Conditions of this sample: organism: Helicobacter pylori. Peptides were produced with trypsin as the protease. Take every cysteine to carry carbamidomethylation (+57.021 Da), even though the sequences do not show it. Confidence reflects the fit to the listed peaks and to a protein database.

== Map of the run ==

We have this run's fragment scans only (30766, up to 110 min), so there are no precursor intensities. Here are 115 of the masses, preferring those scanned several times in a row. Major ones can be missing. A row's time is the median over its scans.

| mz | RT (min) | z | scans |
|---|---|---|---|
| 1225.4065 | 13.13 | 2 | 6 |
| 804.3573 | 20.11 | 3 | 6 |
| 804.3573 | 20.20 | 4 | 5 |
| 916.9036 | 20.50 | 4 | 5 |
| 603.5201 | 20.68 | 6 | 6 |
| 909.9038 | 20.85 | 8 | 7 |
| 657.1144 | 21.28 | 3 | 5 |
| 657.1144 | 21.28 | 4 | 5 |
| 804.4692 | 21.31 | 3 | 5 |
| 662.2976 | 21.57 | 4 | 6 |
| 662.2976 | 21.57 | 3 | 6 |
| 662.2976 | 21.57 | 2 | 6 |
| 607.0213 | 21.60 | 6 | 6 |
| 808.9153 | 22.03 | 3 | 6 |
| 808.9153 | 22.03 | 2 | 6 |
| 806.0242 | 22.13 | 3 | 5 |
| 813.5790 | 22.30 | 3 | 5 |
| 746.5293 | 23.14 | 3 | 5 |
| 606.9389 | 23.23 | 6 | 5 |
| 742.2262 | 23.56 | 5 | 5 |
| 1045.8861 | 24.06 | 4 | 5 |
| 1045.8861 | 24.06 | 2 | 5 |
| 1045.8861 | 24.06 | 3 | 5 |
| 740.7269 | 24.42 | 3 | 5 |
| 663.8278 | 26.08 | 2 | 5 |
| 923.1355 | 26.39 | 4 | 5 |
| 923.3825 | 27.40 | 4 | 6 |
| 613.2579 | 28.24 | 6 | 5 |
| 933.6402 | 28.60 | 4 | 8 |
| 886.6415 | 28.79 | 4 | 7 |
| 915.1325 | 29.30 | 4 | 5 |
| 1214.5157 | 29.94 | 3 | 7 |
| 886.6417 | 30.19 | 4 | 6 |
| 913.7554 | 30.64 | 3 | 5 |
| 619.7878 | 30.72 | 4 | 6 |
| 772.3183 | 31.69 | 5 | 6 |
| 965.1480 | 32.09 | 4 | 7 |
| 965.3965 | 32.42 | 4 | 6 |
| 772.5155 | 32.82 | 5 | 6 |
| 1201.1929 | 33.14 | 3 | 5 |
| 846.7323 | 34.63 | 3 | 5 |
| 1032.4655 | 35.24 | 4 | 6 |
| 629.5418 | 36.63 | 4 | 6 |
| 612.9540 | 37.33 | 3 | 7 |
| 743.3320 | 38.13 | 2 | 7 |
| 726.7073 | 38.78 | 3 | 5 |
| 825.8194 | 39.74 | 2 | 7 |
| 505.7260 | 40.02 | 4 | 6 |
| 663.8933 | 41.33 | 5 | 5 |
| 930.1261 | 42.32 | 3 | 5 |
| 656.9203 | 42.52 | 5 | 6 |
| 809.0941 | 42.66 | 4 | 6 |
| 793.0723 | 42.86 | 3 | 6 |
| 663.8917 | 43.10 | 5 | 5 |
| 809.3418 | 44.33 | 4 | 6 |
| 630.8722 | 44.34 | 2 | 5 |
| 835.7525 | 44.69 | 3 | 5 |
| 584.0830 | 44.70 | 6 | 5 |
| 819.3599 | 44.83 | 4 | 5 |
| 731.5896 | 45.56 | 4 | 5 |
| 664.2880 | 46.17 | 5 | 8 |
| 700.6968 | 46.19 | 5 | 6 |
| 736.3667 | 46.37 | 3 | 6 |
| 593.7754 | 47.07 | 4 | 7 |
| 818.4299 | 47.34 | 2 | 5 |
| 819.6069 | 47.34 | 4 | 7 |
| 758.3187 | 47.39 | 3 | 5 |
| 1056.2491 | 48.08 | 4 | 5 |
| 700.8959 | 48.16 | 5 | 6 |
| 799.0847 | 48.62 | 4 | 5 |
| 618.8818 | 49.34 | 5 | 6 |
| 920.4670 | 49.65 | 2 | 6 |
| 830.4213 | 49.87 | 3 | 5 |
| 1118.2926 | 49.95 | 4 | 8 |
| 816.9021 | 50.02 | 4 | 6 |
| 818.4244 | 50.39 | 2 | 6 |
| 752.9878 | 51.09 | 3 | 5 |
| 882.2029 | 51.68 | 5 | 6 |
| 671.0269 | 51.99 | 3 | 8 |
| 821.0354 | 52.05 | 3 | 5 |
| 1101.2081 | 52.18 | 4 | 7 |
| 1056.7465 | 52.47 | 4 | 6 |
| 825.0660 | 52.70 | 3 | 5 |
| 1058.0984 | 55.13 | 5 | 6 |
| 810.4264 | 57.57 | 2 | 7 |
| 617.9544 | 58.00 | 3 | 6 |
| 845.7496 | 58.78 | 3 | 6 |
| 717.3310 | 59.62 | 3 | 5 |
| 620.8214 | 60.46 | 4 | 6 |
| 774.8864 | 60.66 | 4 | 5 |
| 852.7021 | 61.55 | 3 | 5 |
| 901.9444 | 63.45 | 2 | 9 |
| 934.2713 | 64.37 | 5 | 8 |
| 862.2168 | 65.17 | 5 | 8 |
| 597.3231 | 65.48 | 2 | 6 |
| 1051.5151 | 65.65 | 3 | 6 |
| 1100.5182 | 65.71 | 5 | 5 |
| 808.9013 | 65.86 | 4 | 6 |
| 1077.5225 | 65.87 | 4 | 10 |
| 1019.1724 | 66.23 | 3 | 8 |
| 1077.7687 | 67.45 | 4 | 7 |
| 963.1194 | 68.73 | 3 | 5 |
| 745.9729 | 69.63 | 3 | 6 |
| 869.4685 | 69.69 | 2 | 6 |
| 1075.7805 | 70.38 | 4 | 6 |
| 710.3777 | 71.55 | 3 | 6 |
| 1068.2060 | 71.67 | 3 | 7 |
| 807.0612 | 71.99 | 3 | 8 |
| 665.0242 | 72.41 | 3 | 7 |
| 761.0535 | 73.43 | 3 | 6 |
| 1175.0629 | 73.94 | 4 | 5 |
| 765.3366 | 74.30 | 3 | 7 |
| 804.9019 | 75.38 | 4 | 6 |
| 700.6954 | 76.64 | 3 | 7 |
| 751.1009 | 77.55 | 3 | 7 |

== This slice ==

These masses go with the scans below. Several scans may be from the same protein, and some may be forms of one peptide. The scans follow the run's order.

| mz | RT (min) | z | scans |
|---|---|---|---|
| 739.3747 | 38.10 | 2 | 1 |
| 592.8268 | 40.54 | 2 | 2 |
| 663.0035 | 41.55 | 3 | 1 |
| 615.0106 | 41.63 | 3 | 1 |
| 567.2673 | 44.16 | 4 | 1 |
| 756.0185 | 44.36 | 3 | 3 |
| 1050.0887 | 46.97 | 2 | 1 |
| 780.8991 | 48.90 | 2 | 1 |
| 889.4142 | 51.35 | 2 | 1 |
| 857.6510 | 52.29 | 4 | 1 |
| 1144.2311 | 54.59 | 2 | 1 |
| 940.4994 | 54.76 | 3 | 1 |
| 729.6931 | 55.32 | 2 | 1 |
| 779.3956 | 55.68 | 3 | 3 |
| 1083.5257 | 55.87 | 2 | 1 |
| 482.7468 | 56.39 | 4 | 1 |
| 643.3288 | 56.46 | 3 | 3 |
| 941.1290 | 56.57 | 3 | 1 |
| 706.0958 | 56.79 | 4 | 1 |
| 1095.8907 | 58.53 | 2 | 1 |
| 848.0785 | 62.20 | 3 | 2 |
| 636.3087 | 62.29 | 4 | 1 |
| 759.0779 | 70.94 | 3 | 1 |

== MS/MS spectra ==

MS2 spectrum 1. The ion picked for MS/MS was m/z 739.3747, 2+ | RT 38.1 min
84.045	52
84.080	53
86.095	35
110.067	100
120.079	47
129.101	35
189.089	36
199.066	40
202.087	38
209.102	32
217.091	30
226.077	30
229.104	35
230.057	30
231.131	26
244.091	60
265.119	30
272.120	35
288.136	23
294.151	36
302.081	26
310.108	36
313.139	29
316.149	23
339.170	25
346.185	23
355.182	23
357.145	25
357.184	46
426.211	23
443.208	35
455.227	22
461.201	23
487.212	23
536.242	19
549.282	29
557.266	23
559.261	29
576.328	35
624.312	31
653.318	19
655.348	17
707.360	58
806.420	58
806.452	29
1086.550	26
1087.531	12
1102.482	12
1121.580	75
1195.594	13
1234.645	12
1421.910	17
Interpretation: NEISEVVMVGGSTR - very likely, 90%
Protein: Chaperone protein DnaK (dnaK, P55994)
Ions assigned: immonium E-H2O (84.045) | immonium L/I (86.095) | b2 (244.091) | b3-H2O (339.170) | y7 (707.360) | y8 (806.420) | y11 (1121.580) | y12 (1234.645)

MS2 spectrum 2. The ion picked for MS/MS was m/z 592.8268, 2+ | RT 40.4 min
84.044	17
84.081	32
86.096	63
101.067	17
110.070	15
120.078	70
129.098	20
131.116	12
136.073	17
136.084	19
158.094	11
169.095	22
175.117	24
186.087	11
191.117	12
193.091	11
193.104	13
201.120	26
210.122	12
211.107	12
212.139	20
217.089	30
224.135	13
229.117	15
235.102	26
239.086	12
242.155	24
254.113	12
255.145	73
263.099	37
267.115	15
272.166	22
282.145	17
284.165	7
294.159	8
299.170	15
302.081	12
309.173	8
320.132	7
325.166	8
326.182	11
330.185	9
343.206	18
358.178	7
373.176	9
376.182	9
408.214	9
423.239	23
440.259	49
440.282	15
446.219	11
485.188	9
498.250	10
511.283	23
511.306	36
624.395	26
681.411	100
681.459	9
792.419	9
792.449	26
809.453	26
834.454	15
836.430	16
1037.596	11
Interpretation: FDLQGIAPAPR - near certain, 99%
Protein: Chaperone protein DnaK (dnaK, P55994)
Ions assigned: immonium Q-NH3 (84.044) | immonium L/I (86.096) | immonium F (120.078) | y1-NH3 (158.094) | int. AP (169.095) | y1 (175.117) | int. QG (186.087) | int. DL-CO (201.120) | int. DL (229.117) | a2 (235.102) | y2-NH3 (255.145) | b2 (263.099) | y2 (272.166) | int. LQG (299.170) | y3-NH3 (326.182) | y3 (343.206) | b3-H2O (358.178) | b3 (376.182) | y4-NH3 (423.239) | y4 (440.259) | y7 (681.411) | y8-NH3 (792.419) | y8 (809.453)

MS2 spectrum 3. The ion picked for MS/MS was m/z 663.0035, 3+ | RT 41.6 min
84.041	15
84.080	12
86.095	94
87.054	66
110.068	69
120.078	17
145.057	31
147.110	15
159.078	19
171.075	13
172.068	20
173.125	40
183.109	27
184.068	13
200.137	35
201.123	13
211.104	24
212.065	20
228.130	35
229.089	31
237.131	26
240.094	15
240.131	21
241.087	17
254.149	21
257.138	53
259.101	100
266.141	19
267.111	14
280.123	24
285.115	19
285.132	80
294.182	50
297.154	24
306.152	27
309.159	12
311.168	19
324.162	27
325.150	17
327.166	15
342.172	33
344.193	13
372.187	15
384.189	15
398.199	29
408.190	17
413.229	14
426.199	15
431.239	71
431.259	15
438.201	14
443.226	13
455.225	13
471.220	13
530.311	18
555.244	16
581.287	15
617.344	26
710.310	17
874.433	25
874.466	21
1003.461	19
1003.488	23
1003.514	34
Interpretation: SGNLASLNNLEEQSVHFK - near certain, 99%
Protein: Hemolysin (F7218_05725, A0A1Q2RUL0)
Ions assigned: immonium K-NH3 (84.080) | immonium L/I (86.095) | immonium N (87.054) | immonium F (120.078) | y1 (147.110) | b3 (259.101) | y2 (294.182) | a4 (344.193) | b4 (372.187) | y3-H2O (413.229) | b5-NH3 (426.199) | y3 (431.239) | b5 (443.226) | int. NNLE (471.220) | y4 (530.311) | y5 (617.344) | y7 (874.433) | y8 (1003.488)

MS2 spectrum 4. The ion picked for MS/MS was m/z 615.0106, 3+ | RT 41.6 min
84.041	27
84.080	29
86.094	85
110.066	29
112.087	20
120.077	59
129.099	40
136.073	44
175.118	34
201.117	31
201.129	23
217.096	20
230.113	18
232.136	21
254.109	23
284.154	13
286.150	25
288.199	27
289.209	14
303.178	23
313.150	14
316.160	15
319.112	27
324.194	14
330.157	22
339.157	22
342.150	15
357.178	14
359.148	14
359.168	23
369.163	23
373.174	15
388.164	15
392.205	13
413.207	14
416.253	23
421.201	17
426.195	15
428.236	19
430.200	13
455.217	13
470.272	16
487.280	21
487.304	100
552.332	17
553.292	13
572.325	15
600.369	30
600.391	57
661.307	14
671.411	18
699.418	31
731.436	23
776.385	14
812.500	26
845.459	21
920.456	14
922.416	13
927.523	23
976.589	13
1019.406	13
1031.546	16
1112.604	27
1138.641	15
Interpretation: KLTQEVIDANMLAIQR - near certain, 99%
Protein: Pyruvate ferredoxin oxidoreductase (porG, O30648)
Ions assigned: immonium L/I (86.094) | immonium R-NH3 (112.087) | y1 (175.118) | y2-NH3 (286.150) | y2 (303.178) | int. QEV (357.178) | y4-NH3 (470.272) | y4 (487.304) | y5 (600.391) | a6 (671.411) | b6 (699.418) | y6 (731.436) | b7 (812.500) | y7 (845.459) | b8 (927.523) | y9 (1031.546) | b10 (1112.604)

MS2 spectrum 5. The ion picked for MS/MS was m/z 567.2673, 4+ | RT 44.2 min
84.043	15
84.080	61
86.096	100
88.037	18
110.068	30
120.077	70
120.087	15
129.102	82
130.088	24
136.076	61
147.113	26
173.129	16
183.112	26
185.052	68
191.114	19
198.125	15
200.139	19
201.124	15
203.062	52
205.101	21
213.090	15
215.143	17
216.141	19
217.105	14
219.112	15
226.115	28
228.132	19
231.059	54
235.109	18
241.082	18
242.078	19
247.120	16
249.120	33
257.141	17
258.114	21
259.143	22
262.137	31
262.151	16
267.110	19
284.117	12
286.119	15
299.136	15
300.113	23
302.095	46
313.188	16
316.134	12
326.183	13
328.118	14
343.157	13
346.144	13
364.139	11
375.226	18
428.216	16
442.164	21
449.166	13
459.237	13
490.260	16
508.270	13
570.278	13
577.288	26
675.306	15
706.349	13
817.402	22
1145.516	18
Interpretation: DDAFESLNLDPSKQESDLDK - very likely, 90%
Protein: SPOR domain-containing protein (F7218_00255, A0A7K1NY59)
Ions assigned: immonium E-H2O (84.043) | immonium K-NH3 (84.080) | immonium L/I (86.096) | y1-H2O (129.102) | y1-NH3 (130.088) | y1 (147.113) | b2 (231.059) | y2 (262.137) | b3 (302.095) | int. PSK (313.188) | y3 (375.226) | int. DPSK (428.216) | b4 (449.166) | y4 (490.260) | y5 (577.288)

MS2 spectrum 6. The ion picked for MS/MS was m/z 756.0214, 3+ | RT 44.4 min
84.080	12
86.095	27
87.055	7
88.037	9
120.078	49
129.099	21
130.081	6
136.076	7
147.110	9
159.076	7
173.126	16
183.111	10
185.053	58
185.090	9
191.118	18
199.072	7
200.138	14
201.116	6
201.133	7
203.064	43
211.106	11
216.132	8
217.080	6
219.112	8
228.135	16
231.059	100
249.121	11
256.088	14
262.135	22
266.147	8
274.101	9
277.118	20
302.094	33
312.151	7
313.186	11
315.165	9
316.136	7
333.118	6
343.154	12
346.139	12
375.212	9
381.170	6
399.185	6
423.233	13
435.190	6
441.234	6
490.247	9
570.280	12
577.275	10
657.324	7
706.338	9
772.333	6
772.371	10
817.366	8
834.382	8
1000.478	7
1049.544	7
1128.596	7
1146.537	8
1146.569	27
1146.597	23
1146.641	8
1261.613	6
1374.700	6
Same neutral mass as scan 5, at another charge and at about the same time. Shared peaks include that scan's b2, b3, y1, y2 and y5.
Interpretation: DDAFESLNLDPSKQESDLDK - near certain, 99%
Protein: SPOR domain-containing protein (F7218_00255, A0A7K1NY59)
Ions assigned: immonium K-NH3 (84.080) | immonium L/I (86.095) | immonium N (87.055) | a1 (88.037) | immonium F (120.078) | y1 (147.110) | int. PS (185.090) | int. AF-CO (191.118) | a2 (203.064) | int. SK (216.132) | int. ES (217.080) | int. AF (219.112) | b2 (231.059) | int. FE-CO (249.121) | y2 (262.135) | a3 (274.101) | int. FE (277.118) | b3 (302.094) | int. PSK (313.186) | int. SLN (315.165) | y4 (490.247) | int. PSKQE (570.280) | y5 (577.275) | y6 (706.338) | b14-NH3++ (772.333) | y7-NH3 (817.366) | y7 (834.382) | y10 (1146.569) | y11 (1261.613) | y12 (1374.700)

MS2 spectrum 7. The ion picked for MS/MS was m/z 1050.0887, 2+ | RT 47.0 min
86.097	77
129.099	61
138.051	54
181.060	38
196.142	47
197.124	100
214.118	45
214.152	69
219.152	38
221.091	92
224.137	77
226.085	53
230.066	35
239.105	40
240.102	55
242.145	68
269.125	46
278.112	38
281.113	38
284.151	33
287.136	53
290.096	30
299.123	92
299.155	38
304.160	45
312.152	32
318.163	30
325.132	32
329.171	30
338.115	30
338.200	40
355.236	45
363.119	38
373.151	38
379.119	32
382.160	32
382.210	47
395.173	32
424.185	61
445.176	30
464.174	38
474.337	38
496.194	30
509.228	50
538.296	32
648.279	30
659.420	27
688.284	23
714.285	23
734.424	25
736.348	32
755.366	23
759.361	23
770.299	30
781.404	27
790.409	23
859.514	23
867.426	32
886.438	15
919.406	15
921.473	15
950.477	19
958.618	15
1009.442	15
Interpretation: QLISNNEVENVSIGQTLIK - toss-up, 60%
Protein: ATP-dependent zinc metalloprotease FtsH (ftsH, P71408), if the peptide is right
Ions assigned: immonium L/I (86.097) | a2 (214.152) | b2-H2O (224.137) | b3 (355.236) | y4 (474.337) | b5-H2O (538.296) | y6 (659.420) | y8 (859.514)

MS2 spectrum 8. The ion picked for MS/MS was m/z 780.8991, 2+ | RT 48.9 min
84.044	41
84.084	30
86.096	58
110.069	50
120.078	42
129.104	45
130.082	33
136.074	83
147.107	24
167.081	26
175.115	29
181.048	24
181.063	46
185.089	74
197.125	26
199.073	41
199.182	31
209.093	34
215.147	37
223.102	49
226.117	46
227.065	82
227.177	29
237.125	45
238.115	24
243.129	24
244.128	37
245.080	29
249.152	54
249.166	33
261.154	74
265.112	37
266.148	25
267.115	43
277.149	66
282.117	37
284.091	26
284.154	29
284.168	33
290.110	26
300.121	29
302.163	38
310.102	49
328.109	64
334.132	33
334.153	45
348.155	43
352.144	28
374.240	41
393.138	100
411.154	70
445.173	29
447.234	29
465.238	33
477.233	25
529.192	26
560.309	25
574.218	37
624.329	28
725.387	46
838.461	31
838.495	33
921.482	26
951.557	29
Interpretation: EDTTYIITSYLNK - near certain, 99%
Protein: Pyruvate ferredoxin oxidoreductase (porG, O30648)
Ions assigned: immonium E-H2O (84.044) | immonium L/I (86.096) | immonium Y (136.074) | b2-H2O (227.065) | y2-NH3 (244.128) | b2 (245.080) | y2 (261.154) | b3-H2O (328.109) | y3 (374.240) | y5 (624.329) | y6 (725.387) | y7 (838.461) | y8 (951.557)

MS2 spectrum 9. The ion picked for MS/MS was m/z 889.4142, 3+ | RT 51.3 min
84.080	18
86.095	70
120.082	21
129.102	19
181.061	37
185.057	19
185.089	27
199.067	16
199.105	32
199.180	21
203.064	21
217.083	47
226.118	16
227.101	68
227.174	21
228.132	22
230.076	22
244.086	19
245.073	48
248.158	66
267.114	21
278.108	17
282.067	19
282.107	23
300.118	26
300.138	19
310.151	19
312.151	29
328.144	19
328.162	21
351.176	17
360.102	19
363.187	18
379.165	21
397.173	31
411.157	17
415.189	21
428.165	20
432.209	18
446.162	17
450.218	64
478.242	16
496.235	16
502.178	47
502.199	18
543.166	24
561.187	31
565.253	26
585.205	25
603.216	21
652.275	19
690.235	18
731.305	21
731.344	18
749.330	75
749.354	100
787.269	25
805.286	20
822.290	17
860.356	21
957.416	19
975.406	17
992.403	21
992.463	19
Interpretation: DENDSFNPETSVILLNEPSDSDTK - very likely, 90%
Protein: Lipoprotein (C2842_04260, A0AAC8SAZ7)
Ions assigned: immonium K-NH3 (84.080) | immonium L/I (86.095) | immonium F (120.082) | y1-H2O (129.102) | a2 (217.083) | b2 (245.073) | y2 (248.158) | int. PSD-H2O (282.107) | int. PSD (300.118) | y3 (363.187) | y4-H2O (432.209) | y4 (450.218) | int. PSDSD (502.178) | b5-H2O (543.166) | b5 (561.187) | y5 (565.253) | y6 (652.275) | b6-H2O (690.235) | y7 (749.330) | b7 (822.290) | y8-H2O (860.356) | y9-NH3 (975.406) | y9 (992.403)

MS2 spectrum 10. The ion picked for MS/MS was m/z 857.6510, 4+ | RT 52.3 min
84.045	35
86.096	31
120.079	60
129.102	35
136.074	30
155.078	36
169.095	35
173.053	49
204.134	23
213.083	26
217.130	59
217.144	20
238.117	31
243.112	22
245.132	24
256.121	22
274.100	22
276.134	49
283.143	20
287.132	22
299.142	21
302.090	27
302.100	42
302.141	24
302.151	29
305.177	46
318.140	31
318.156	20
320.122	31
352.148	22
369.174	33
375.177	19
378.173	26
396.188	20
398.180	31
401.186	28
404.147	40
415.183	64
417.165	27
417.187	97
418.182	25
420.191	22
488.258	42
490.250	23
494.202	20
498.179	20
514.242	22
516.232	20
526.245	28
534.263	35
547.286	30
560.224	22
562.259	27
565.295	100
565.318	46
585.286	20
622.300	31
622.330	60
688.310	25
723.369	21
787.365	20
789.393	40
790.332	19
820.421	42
Interpretation: no peptide assigned

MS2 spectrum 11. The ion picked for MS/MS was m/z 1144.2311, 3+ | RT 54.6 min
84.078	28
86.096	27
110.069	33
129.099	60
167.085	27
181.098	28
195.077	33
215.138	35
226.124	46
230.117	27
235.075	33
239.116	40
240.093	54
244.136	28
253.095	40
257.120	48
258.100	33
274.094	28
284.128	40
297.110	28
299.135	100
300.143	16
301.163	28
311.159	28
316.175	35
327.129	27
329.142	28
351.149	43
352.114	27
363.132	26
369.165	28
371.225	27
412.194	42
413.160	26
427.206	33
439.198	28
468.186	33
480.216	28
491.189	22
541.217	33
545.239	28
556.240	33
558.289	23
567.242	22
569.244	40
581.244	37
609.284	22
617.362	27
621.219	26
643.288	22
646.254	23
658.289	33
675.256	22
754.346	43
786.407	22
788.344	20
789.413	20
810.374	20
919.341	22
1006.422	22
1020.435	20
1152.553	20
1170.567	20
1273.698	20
Interpretation: SM[Oxidation]QQEANDIQTNTHDINSIVGSIKGDVEELK via the M+1 peak - toss-up, 45%
Protein: Hemolysin (F7218_05725, A0A1Q2RUL0), if the peptide is right
Ions assigned: immonium L/I (86.096) | immonium H (110.069) | b2 (235.075) | b3-CH4SO (299.135) | b3 (363.132) | y3-H2O (371.225) | b4 (491.189) | b5-CH4SO (556.240) | y5 (617.362) | y7 (789.413) | y12 (1273.698)

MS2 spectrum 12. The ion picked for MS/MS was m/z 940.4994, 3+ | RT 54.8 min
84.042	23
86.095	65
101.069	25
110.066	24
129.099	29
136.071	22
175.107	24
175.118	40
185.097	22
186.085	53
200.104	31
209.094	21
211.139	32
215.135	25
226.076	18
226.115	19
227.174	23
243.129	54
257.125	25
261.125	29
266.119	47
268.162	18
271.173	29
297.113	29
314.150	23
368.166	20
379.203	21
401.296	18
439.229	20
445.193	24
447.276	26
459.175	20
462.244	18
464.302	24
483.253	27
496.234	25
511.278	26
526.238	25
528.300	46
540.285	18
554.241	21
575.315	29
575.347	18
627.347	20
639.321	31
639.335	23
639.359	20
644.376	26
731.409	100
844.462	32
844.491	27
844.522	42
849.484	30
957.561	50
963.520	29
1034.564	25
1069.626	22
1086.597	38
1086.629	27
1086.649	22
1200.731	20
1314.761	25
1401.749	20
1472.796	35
Interpretation: IM[Oxidation]IHQPLGGAQGQASDIEIISNEILR - near certain, 99%
Protein: ATP-dependent Clp protease proteolytic subunit (clpP, P56156)
Ions assigned: immonium L/I (86.095) | y1 (175.118) | int. GAQ (257.125) | b2 (261.125) | y2-NH3 (271.173) | int. QGQ (314.150) | y3 (401.296) | int. SDIE (445.193) | b4-CH4SO (447.276) | b4 (511.278) | y5-NH3 (627.347) | b5 (639.335) | y5 (644.376) | y6 (731.409) | y7 (844.491) | b7 (849.484) | y8 (957.561) | b9 (963.520) | b10 (1034.564) | y9 (1086.629) | y12 (1401.749) | y13 (1472.796)

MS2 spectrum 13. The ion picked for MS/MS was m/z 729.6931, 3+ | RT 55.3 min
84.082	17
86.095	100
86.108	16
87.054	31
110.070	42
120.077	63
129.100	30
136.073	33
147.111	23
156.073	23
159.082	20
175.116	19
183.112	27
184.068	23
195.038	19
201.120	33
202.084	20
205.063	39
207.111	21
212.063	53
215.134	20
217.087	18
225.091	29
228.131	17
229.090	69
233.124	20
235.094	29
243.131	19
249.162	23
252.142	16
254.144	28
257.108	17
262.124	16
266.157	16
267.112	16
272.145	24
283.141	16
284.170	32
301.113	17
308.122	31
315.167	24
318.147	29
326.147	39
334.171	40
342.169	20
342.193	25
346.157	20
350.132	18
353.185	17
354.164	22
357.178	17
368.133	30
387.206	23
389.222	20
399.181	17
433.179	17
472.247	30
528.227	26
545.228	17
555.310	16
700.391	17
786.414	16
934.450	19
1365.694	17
Interpretation: NNLYGM[Oxidation]IFGLNSFDITSHK - very likely, 90%
Protein: Hemolysin (F7218_05725, A0A1Q2RUL0)
Ions assigned: immonium L/I (86.095) | a1 (87.054) | immonium H (110.070) | immonium F (120.077) | y1-H2O (129.100) | immonium Y (136.073) | y1 (147.111) | b2-NH3 (212.063) | b2 (229.090) | y2-H2O (266.157) | y2 (284.170) | int. GM[Oxidation]I (318.147) | int. LYG (334.171) | y6-NH3++ (342.169) | int. SFD (350.132) | y3-H2O (353.185) | y4 (472.247) | b5-NH3 (545.228) | y8 (934.450) | y12 (1365.694)

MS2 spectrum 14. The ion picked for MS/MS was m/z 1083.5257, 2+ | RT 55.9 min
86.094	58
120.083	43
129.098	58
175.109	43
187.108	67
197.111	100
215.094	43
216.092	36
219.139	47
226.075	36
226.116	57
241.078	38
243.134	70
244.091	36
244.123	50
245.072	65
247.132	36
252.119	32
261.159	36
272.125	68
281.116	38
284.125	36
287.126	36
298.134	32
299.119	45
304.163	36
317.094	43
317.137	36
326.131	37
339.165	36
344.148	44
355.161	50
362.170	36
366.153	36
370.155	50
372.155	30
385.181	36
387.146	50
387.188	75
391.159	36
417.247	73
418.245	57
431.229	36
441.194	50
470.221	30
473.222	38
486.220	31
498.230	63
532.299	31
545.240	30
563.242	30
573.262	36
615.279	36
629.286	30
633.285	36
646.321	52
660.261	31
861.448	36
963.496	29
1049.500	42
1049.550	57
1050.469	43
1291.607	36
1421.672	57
Interpretation: AAEDVFLEEISTGASNDLER - very likely, 90%
Protein: ATP-dependent zinc metalloprotease FtsH (ftsH, P71408)
Ions assigned: immonium L/I (86.094) | immonium F (120.083) | b3 (272.125) | y2 (304.163) | int. EDV (344.148) | int. DVF (362.170) | b4 (387.146) | y3 (417.247) | b5 (486.220) | b6-H2O (615.279) | y5-NH3 (629.286) | b6 (633.285) | y5 (646.321) | y10 (1049.500) | y12 (1291.607)

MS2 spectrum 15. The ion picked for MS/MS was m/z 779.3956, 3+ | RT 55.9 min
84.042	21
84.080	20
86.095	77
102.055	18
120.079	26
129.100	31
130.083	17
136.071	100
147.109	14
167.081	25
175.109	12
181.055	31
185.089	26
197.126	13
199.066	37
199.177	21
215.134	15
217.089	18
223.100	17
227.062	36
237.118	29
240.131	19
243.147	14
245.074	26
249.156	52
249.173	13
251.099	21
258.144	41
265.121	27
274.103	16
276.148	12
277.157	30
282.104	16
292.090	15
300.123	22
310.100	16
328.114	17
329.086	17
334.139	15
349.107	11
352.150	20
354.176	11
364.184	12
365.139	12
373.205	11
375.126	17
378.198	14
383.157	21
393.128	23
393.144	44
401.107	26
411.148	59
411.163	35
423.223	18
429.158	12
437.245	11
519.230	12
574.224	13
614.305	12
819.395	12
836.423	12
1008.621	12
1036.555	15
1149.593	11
Interpretation: EDTTYIITSYLNKEELFEK - toss-up, 60%
Protein: Pyruvate ferredoxin oxidoreductase (porG, O30648), if the peptide is right
Ions assigned: immonium K-NH3 (84.080) | immonium L/I (86.095) | a1 (102.055) | immonium F (120.079) | b2-H2O (227.062) | b2 (245.074) | y2-H2O (258.144) | b3-H2O (328.114) | int. TSY-H2O (334.139) | int. TSY (352.150) | int. SYL (364.184) | y3 (423.223) | b4-H2O (429.158) | b14++ (836.423) | y9 (1149.593)

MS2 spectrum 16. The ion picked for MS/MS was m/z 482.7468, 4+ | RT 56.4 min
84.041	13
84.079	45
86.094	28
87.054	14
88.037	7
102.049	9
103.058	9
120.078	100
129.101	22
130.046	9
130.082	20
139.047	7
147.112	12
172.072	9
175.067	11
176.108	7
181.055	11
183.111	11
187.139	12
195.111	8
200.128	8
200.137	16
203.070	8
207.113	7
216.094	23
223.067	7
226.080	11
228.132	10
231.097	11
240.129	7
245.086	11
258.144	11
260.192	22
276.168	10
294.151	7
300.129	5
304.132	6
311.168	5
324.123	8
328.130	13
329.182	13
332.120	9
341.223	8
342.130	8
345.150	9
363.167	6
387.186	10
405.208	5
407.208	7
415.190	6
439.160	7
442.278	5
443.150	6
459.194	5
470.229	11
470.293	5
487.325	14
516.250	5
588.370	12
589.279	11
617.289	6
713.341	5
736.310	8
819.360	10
Interpretation: DSFKEETLENFTNLLK - very likely, 90%
Protein: NAD(P)/FAD-dependent oxidoreductase (RGC63_01640, A0AAW9KP34)
Ions assigned: immonium L/I (86.094) | immonium N (87.054) | y1-H2O (129.101) | y1 (147.112) | b2 (203.070) | y2 (260.192) | b3-H2O (332.120) | y4-NH3 (470.293) | y4 (487.325) | y5 (588.370) | b6 (736.310) | b7-H2O (819.360)

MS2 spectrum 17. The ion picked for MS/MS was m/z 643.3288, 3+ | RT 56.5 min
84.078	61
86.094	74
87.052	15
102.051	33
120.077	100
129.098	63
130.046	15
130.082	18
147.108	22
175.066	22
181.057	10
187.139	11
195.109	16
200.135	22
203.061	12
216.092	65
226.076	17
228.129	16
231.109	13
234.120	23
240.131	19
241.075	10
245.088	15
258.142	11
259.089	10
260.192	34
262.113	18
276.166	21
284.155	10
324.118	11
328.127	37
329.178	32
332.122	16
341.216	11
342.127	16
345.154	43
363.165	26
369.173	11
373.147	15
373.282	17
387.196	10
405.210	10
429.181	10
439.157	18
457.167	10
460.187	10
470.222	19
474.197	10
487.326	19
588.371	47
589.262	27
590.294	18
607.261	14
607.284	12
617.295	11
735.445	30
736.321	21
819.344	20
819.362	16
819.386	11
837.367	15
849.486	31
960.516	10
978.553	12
Same neutral mass as scan 16, at another charge and at about the same time. The peaks in common include that scan's b6, y4 and y5.
Interpretation: DSFKEETLENFTNLLK - near certain, 99%
Protein: NAD(P)/FAD-dependent oxidoreductase (RGC63_01640, A0AAW9KP34)
Ions assigned: immonium L/I (86.094) | b4-NH3++ (231.109) | b3-H2O (332.122) | int. NFT (363.165) | y3 (373.282) | y4 (487.326) | y5 (588.371) | b5-H2O (589.262) | y6 (735.445) | b6 (736.321) | b7-H2O (819.344) | b7 (837.367) | y7 (849.486) | y8-H2O (960.516)

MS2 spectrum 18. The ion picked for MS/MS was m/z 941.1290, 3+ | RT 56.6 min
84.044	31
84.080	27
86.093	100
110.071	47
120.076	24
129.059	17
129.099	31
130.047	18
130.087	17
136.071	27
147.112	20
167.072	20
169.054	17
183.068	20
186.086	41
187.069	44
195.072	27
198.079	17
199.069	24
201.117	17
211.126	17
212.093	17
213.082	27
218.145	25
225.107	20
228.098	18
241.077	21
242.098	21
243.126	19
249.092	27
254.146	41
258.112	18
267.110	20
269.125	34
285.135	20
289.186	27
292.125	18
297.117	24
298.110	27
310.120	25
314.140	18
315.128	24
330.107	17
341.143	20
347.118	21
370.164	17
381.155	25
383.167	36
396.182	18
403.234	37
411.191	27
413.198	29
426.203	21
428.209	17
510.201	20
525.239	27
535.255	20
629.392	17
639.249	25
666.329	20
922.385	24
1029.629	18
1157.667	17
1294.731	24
Interpretation: EGLENAQESMQYFHQETGLLLNAAK - very likely, 90%
Protein: Hemolysin (F7218_05725, A0A1Q2RUL0)
Ions assigned: immonium E-H2O (84.044) | immonium K-NH3 (84.080) | immonium H (110.071) | y1-NH3 (130.087) | y1 (147.112) | b2 (187.069) | y3 (289.186) | y4 (403.234) | b4-H2O (411.191) | b5-H2O (525.239) | y6 (629.392) | y11 (1157.667) | y12 (1294.731)

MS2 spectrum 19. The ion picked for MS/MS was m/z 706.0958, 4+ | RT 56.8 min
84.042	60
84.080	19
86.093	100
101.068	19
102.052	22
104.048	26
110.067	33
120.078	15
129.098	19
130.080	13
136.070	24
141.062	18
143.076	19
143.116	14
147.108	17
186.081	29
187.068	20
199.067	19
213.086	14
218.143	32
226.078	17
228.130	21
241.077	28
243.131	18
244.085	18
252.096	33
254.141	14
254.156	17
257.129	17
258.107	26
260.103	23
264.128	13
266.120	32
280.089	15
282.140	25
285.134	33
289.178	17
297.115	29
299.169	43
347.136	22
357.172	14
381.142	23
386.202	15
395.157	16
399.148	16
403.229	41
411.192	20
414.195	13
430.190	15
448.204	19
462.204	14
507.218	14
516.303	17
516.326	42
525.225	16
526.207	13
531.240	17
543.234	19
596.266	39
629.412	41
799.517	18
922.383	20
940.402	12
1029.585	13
Interpretation: EGLENAQESMQYFHQETGLLLNAAK - toss-up, 60%
Protein: Hemolysin (F7218_05725, A0A1Q2RUL0), if the peptide is right
Ions assigned: immonium E-H2O (84.042) | immonium K-NH3 (84.080) | immonium L/I (86.093) | immonium Q (101.068) | immonium F (120.078) | b2 (187.068) | b3-H2O (282.140) | y4-NH3 (386.202) | y4 (403.229) | b4-H2O (411.192) | y5 (516.303) | b5-H2O (525.225) | b5-NH3 (526.207) | b5 (543.234) | b6-H2O (596.266) | y8 (799.517) | b9-H2O (940.402) | y10 (1029.585)

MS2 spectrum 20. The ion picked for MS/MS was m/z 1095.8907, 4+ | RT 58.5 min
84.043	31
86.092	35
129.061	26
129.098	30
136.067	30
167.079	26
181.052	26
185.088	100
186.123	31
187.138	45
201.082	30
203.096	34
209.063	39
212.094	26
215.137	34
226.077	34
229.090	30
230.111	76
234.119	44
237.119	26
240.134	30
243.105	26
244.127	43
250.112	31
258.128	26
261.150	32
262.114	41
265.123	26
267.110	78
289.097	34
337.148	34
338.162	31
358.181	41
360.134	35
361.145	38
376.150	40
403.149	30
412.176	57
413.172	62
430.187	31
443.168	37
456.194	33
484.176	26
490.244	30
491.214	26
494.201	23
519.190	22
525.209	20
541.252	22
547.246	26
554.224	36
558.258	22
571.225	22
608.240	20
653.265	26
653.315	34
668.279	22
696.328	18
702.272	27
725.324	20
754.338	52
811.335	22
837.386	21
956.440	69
Interpretation: no confident match

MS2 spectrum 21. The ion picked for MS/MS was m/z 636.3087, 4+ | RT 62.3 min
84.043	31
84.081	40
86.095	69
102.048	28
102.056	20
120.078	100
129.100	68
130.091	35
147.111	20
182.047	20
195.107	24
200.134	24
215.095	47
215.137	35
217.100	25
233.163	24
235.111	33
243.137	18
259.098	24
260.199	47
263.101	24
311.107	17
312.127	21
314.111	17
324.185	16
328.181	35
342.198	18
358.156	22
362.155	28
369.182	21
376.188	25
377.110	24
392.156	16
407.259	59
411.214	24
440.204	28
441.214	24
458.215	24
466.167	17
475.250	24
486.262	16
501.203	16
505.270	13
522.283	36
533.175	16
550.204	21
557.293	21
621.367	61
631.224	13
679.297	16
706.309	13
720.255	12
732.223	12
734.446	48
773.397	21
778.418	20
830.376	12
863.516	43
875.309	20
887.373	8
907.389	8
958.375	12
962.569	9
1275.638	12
Interpretation: FNDM[Oxidation]AGNEEAKEEVVEIVDFLK - very likely, 90%
Protein: ATP-dependent zinc metalloprotease FtsH (ftsH, P71408)
Ions assigned: immonium K-NH3 (84.081) | immonium L/I (86.095) | immonium E (102.056) | immonium F (120.078) | y1 (147.111) | y2 (260.199) | int. DFL (376.188) | int. NDM[Oxidation] (377.110) | y3 (407.259) | y4-NH3 (505.270) | y4 (522.283) | y5 (621.367) | y6 (734.446) | y8 (962.569)

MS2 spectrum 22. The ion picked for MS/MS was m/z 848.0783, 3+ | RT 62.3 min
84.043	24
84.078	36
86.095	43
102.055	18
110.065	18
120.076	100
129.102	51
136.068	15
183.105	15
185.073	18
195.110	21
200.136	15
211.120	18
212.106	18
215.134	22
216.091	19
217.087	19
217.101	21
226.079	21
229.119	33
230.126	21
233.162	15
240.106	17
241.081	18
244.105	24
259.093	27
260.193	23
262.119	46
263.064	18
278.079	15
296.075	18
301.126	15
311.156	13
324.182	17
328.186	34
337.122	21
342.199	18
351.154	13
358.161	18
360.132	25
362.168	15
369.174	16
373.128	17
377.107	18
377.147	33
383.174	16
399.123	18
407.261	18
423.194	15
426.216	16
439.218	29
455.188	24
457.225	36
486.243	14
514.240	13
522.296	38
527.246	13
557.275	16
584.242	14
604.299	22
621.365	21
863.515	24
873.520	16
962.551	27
The same neutral mass as scan 21, in a different charge state and at about the same time. Shared peaks include that scan's y2, y3, y4, y5 and y8.
Interpretation: FNDM[Oxidation]AGNEEAKEEVVEIVDFLK - very likely, 90%
Protein: ATP-dependent zinc metalloprotease FtsH (ftsH, P71408)
Ions assigned: immonium E-H2O (84.043) | immonium L/I (86.095) | immonium E (102.055) | y1-H2O (129.102) | b2-H2O (244.105) | y2 (260.193) | b2 (262.119) | b3 (377.147) | y3 (407.261) | y4 (522.296) | y5 (621.365) | y8 (962.551)

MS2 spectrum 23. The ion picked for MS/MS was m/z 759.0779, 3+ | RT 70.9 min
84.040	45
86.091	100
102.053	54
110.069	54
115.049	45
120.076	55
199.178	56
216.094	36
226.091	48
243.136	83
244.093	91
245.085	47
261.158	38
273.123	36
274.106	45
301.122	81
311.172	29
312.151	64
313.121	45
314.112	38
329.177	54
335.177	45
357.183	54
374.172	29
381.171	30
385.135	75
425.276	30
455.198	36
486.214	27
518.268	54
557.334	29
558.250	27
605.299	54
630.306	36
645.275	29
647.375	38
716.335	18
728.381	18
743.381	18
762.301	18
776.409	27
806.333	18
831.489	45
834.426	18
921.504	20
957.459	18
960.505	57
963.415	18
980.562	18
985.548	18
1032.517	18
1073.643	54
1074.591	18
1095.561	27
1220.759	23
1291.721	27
Interpretation: GGEILIAQSDAFLELISHYAK - very likely, 90%
Protein: a variant or close relative of Dihydroorotase family protein (F7218_00815, A0A7K1NYZ5)
Ions assigned: immonium E (102.053) | immonium H (110.069) | b2 (115.049) | a3 (216.094) | b3 (244.093) | b4 (357.183) | y4 (518.268) | y5 (605.299) | y7 (831.489) | y8 (960.505) | y11 (1291.721)

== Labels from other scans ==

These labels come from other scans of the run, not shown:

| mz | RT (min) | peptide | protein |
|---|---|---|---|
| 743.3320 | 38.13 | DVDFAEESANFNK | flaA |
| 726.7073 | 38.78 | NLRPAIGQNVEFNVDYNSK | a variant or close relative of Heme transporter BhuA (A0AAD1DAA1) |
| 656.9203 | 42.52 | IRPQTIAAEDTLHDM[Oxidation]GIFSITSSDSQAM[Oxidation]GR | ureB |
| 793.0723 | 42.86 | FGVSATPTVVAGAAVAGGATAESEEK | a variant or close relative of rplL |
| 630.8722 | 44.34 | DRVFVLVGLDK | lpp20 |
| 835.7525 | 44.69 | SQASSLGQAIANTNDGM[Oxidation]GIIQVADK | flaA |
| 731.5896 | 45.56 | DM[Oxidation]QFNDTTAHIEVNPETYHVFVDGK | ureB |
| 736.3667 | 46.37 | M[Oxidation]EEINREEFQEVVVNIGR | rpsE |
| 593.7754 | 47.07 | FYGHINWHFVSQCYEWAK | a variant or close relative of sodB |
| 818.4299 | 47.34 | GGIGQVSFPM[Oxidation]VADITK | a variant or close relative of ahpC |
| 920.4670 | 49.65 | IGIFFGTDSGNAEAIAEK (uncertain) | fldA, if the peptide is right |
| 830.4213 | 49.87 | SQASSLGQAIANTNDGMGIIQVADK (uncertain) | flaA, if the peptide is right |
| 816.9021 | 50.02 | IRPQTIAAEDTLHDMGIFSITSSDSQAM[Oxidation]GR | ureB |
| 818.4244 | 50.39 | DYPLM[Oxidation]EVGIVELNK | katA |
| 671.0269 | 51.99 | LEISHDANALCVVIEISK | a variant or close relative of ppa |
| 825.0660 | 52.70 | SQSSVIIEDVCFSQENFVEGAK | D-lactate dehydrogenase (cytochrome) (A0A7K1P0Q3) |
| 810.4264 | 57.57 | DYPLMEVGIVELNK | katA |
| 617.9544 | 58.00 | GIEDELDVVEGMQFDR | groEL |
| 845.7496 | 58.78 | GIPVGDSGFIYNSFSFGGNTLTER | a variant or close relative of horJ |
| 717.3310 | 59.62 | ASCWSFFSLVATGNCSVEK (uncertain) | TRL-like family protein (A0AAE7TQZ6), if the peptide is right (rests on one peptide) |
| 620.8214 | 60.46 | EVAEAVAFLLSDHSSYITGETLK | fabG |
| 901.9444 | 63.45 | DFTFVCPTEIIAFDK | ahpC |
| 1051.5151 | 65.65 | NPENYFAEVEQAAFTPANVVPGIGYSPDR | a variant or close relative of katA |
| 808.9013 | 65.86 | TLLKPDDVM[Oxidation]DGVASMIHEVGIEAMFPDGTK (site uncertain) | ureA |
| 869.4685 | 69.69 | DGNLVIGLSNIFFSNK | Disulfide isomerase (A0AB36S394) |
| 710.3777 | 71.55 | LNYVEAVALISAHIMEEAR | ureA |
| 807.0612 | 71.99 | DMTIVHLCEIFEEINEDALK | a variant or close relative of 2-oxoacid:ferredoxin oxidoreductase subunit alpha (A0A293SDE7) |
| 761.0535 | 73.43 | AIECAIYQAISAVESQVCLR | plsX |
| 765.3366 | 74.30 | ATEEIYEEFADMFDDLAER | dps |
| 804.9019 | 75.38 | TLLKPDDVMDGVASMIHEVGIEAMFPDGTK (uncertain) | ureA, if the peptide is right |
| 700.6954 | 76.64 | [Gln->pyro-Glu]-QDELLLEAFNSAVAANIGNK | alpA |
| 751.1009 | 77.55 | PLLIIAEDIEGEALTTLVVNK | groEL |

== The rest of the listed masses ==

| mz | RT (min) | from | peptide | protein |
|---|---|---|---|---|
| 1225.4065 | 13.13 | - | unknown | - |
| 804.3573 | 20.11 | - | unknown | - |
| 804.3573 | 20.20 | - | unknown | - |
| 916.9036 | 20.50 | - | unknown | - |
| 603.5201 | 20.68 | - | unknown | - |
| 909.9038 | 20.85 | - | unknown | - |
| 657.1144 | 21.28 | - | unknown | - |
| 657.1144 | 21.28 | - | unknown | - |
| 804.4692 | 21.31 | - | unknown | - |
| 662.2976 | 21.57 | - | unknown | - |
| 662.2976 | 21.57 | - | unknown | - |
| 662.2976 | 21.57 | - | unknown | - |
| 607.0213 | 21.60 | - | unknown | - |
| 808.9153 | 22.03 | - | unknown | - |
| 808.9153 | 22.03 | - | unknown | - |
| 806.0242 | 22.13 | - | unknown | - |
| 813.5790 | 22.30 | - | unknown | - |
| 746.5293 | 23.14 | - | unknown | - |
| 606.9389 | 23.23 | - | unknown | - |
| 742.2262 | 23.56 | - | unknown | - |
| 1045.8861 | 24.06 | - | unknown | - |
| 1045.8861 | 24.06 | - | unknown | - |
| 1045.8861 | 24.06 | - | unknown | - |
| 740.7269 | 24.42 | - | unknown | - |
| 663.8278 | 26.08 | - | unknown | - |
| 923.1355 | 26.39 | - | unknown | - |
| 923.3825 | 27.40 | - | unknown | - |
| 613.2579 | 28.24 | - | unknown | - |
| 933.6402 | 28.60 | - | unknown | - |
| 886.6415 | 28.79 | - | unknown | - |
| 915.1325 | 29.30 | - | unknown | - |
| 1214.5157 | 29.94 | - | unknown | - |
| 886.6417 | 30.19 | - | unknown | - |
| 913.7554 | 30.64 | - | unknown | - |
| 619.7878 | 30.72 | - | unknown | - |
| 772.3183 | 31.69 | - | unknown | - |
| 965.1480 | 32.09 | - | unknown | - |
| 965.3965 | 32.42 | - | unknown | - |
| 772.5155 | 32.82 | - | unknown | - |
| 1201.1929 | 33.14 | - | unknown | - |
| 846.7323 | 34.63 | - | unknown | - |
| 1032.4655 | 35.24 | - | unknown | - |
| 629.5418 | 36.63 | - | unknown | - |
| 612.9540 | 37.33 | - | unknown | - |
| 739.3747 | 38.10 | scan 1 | NEISEVVMVGGSTR | dnaK |
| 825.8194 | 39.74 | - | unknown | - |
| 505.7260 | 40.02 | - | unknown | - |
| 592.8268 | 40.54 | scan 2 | FDLQGIAPAPR | dnaK |
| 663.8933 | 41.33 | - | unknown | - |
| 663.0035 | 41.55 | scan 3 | SGNLASLNNLEEQSVHFK | Hemolysin (A0A1Q2RUL0) |
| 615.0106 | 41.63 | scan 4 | KLTQEVIDANMLAIQR | porG |
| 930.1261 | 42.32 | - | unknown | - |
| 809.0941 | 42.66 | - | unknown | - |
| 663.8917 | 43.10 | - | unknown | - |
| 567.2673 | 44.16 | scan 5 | DDAFESLNLDPSKQESDLDK | SPOR domain-containing protein (A0A7K1NY59) |
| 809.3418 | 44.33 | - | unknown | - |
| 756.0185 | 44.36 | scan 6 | DDAFESLNLDPSKQESDLDK | SPOR domain-containing protein (A0A7K1NY59) |
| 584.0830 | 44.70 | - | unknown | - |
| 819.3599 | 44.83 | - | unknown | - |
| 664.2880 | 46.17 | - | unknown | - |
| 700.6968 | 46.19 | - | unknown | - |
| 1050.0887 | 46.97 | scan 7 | QLISNNEVENVSIGQTLIK (uncertain) | ftsH, if the peptide is right |
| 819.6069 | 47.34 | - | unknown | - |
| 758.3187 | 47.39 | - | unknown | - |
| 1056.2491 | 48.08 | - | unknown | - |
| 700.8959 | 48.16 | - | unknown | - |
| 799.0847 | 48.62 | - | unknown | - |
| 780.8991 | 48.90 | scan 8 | EDTTYIITSYLNK | porG |
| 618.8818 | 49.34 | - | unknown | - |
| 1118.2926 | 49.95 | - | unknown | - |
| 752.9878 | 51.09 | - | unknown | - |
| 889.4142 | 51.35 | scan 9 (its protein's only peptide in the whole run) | DENDSFNPETSVILLNEPSDSDTK | Lipoprotein (A0AAC8SAZ7) (rests on one peptide) |
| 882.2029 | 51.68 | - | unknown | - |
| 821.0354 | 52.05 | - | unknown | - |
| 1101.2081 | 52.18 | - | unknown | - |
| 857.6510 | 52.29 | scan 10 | unknown | - |
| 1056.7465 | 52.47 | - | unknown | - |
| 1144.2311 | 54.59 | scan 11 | SM[Oxidation]QQEANDIQTNTHDINSIVGSIKGDVEELK via the M+1 peak (only a guess) | Hemolysin (A0A1Q2RUL0), if the peptide is right |
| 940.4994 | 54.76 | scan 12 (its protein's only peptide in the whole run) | IM[Oxidation]IHQPLGGAQGQASDIEIISNEILR | clpP (rests on one peptide) |
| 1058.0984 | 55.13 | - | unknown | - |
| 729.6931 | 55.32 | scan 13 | NNLYGM[Oxidation]IFGLNSFDITSHK | Hemolysin (A0A1Q2RUL0) |
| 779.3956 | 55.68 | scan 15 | EDTTYIITSYLNKEELFEK (uncertain) | porG, if the peptide is right |
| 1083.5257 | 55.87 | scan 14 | AAEDVFLEEISTGASNDLER | ftsH |
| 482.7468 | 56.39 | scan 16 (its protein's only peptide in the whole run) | DSFKEETLENFTNLLK | NAD(P)/FAD-dependent oxidoreductase (A0AAW9KP34) (rests on one peptide) |
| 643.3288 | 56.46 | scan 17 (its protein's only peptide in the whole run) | DSFKEETLENFTNLLK | NAD(P)/FAD-dependent oxidoreductase (A0AAW9KP34) (rests on one peptide) |
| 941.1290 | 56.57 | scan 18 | EGLENAQESMQYFHQETGLLLNAAK | Hemolysin (A0A1Q2RUL0) |
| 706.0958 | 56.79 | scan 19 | EGLENAQESMQYFHQETGLLLNAAK (uncertain) | Hemolysin (A0A1Q2RUL0), if the peptide is right |
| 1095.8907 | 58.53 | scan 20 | unknown | - |
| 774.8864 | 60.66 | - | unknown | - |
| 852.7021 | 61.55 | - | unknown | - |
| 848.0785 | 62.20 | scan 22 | FNDM[Oxidation]AGNEEAKEEVVEIVDFLK | ftsH |
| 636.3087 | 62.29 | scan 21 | FNDM[Oxidation]AGNEEAKEEVVEIVDFLK | ftsH |
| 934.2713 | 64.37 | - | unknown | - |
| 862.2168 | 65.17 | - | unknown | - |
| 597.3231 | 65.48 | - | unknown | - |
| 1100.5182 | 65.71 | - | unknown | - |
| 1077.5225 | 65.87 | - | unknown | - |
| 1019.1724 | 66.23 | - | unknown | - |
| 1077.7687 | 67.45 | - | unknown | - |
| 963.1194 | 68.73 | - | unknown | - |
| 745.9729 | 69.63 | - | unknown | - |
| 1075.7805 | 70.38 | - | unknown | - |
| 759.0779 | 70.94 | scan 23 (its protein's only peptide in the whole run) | GGEILIAQSDAFLELISHYAK | a variant or close relative of Dihydroorotase family protein (A0A7K1NYZ5) (rests on one peptide) |
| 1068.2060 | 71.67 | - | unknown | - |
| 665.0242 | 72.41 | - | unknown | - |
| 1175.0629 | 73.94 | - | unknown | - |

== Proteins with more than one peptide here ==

- Scans 1 and 2: 2 peptides of Chaperone protein DnaK (dnaK, P55994). These scans cover residues 326-339 and 451-461 of its 620 residues.
- Scans 3, 13 and 18: 3 peptides of Hemolysin (F7218_05725, A0A1Q2RUL0). These scans cover residues 52-69, 122-146 and 320-338 of its 433 residues. Scans 11 and 19 may belong here too.
- Scans 4 and 8: 2 peptides of Pyruvate ferredoxin oxidoreductase (porG, O30648). These scans cover residues 89-101 and 165-180 of its 186 residues. Scan 15 may belong here too.
- Scans 14, 21 and 22: 2 peptides of ATP-dependent zinc metalloprotease FtsH (ftsH, P71408). These scans cover residues 169-190 and 495-514 of its 632 residues. Scan 7 may belong here too.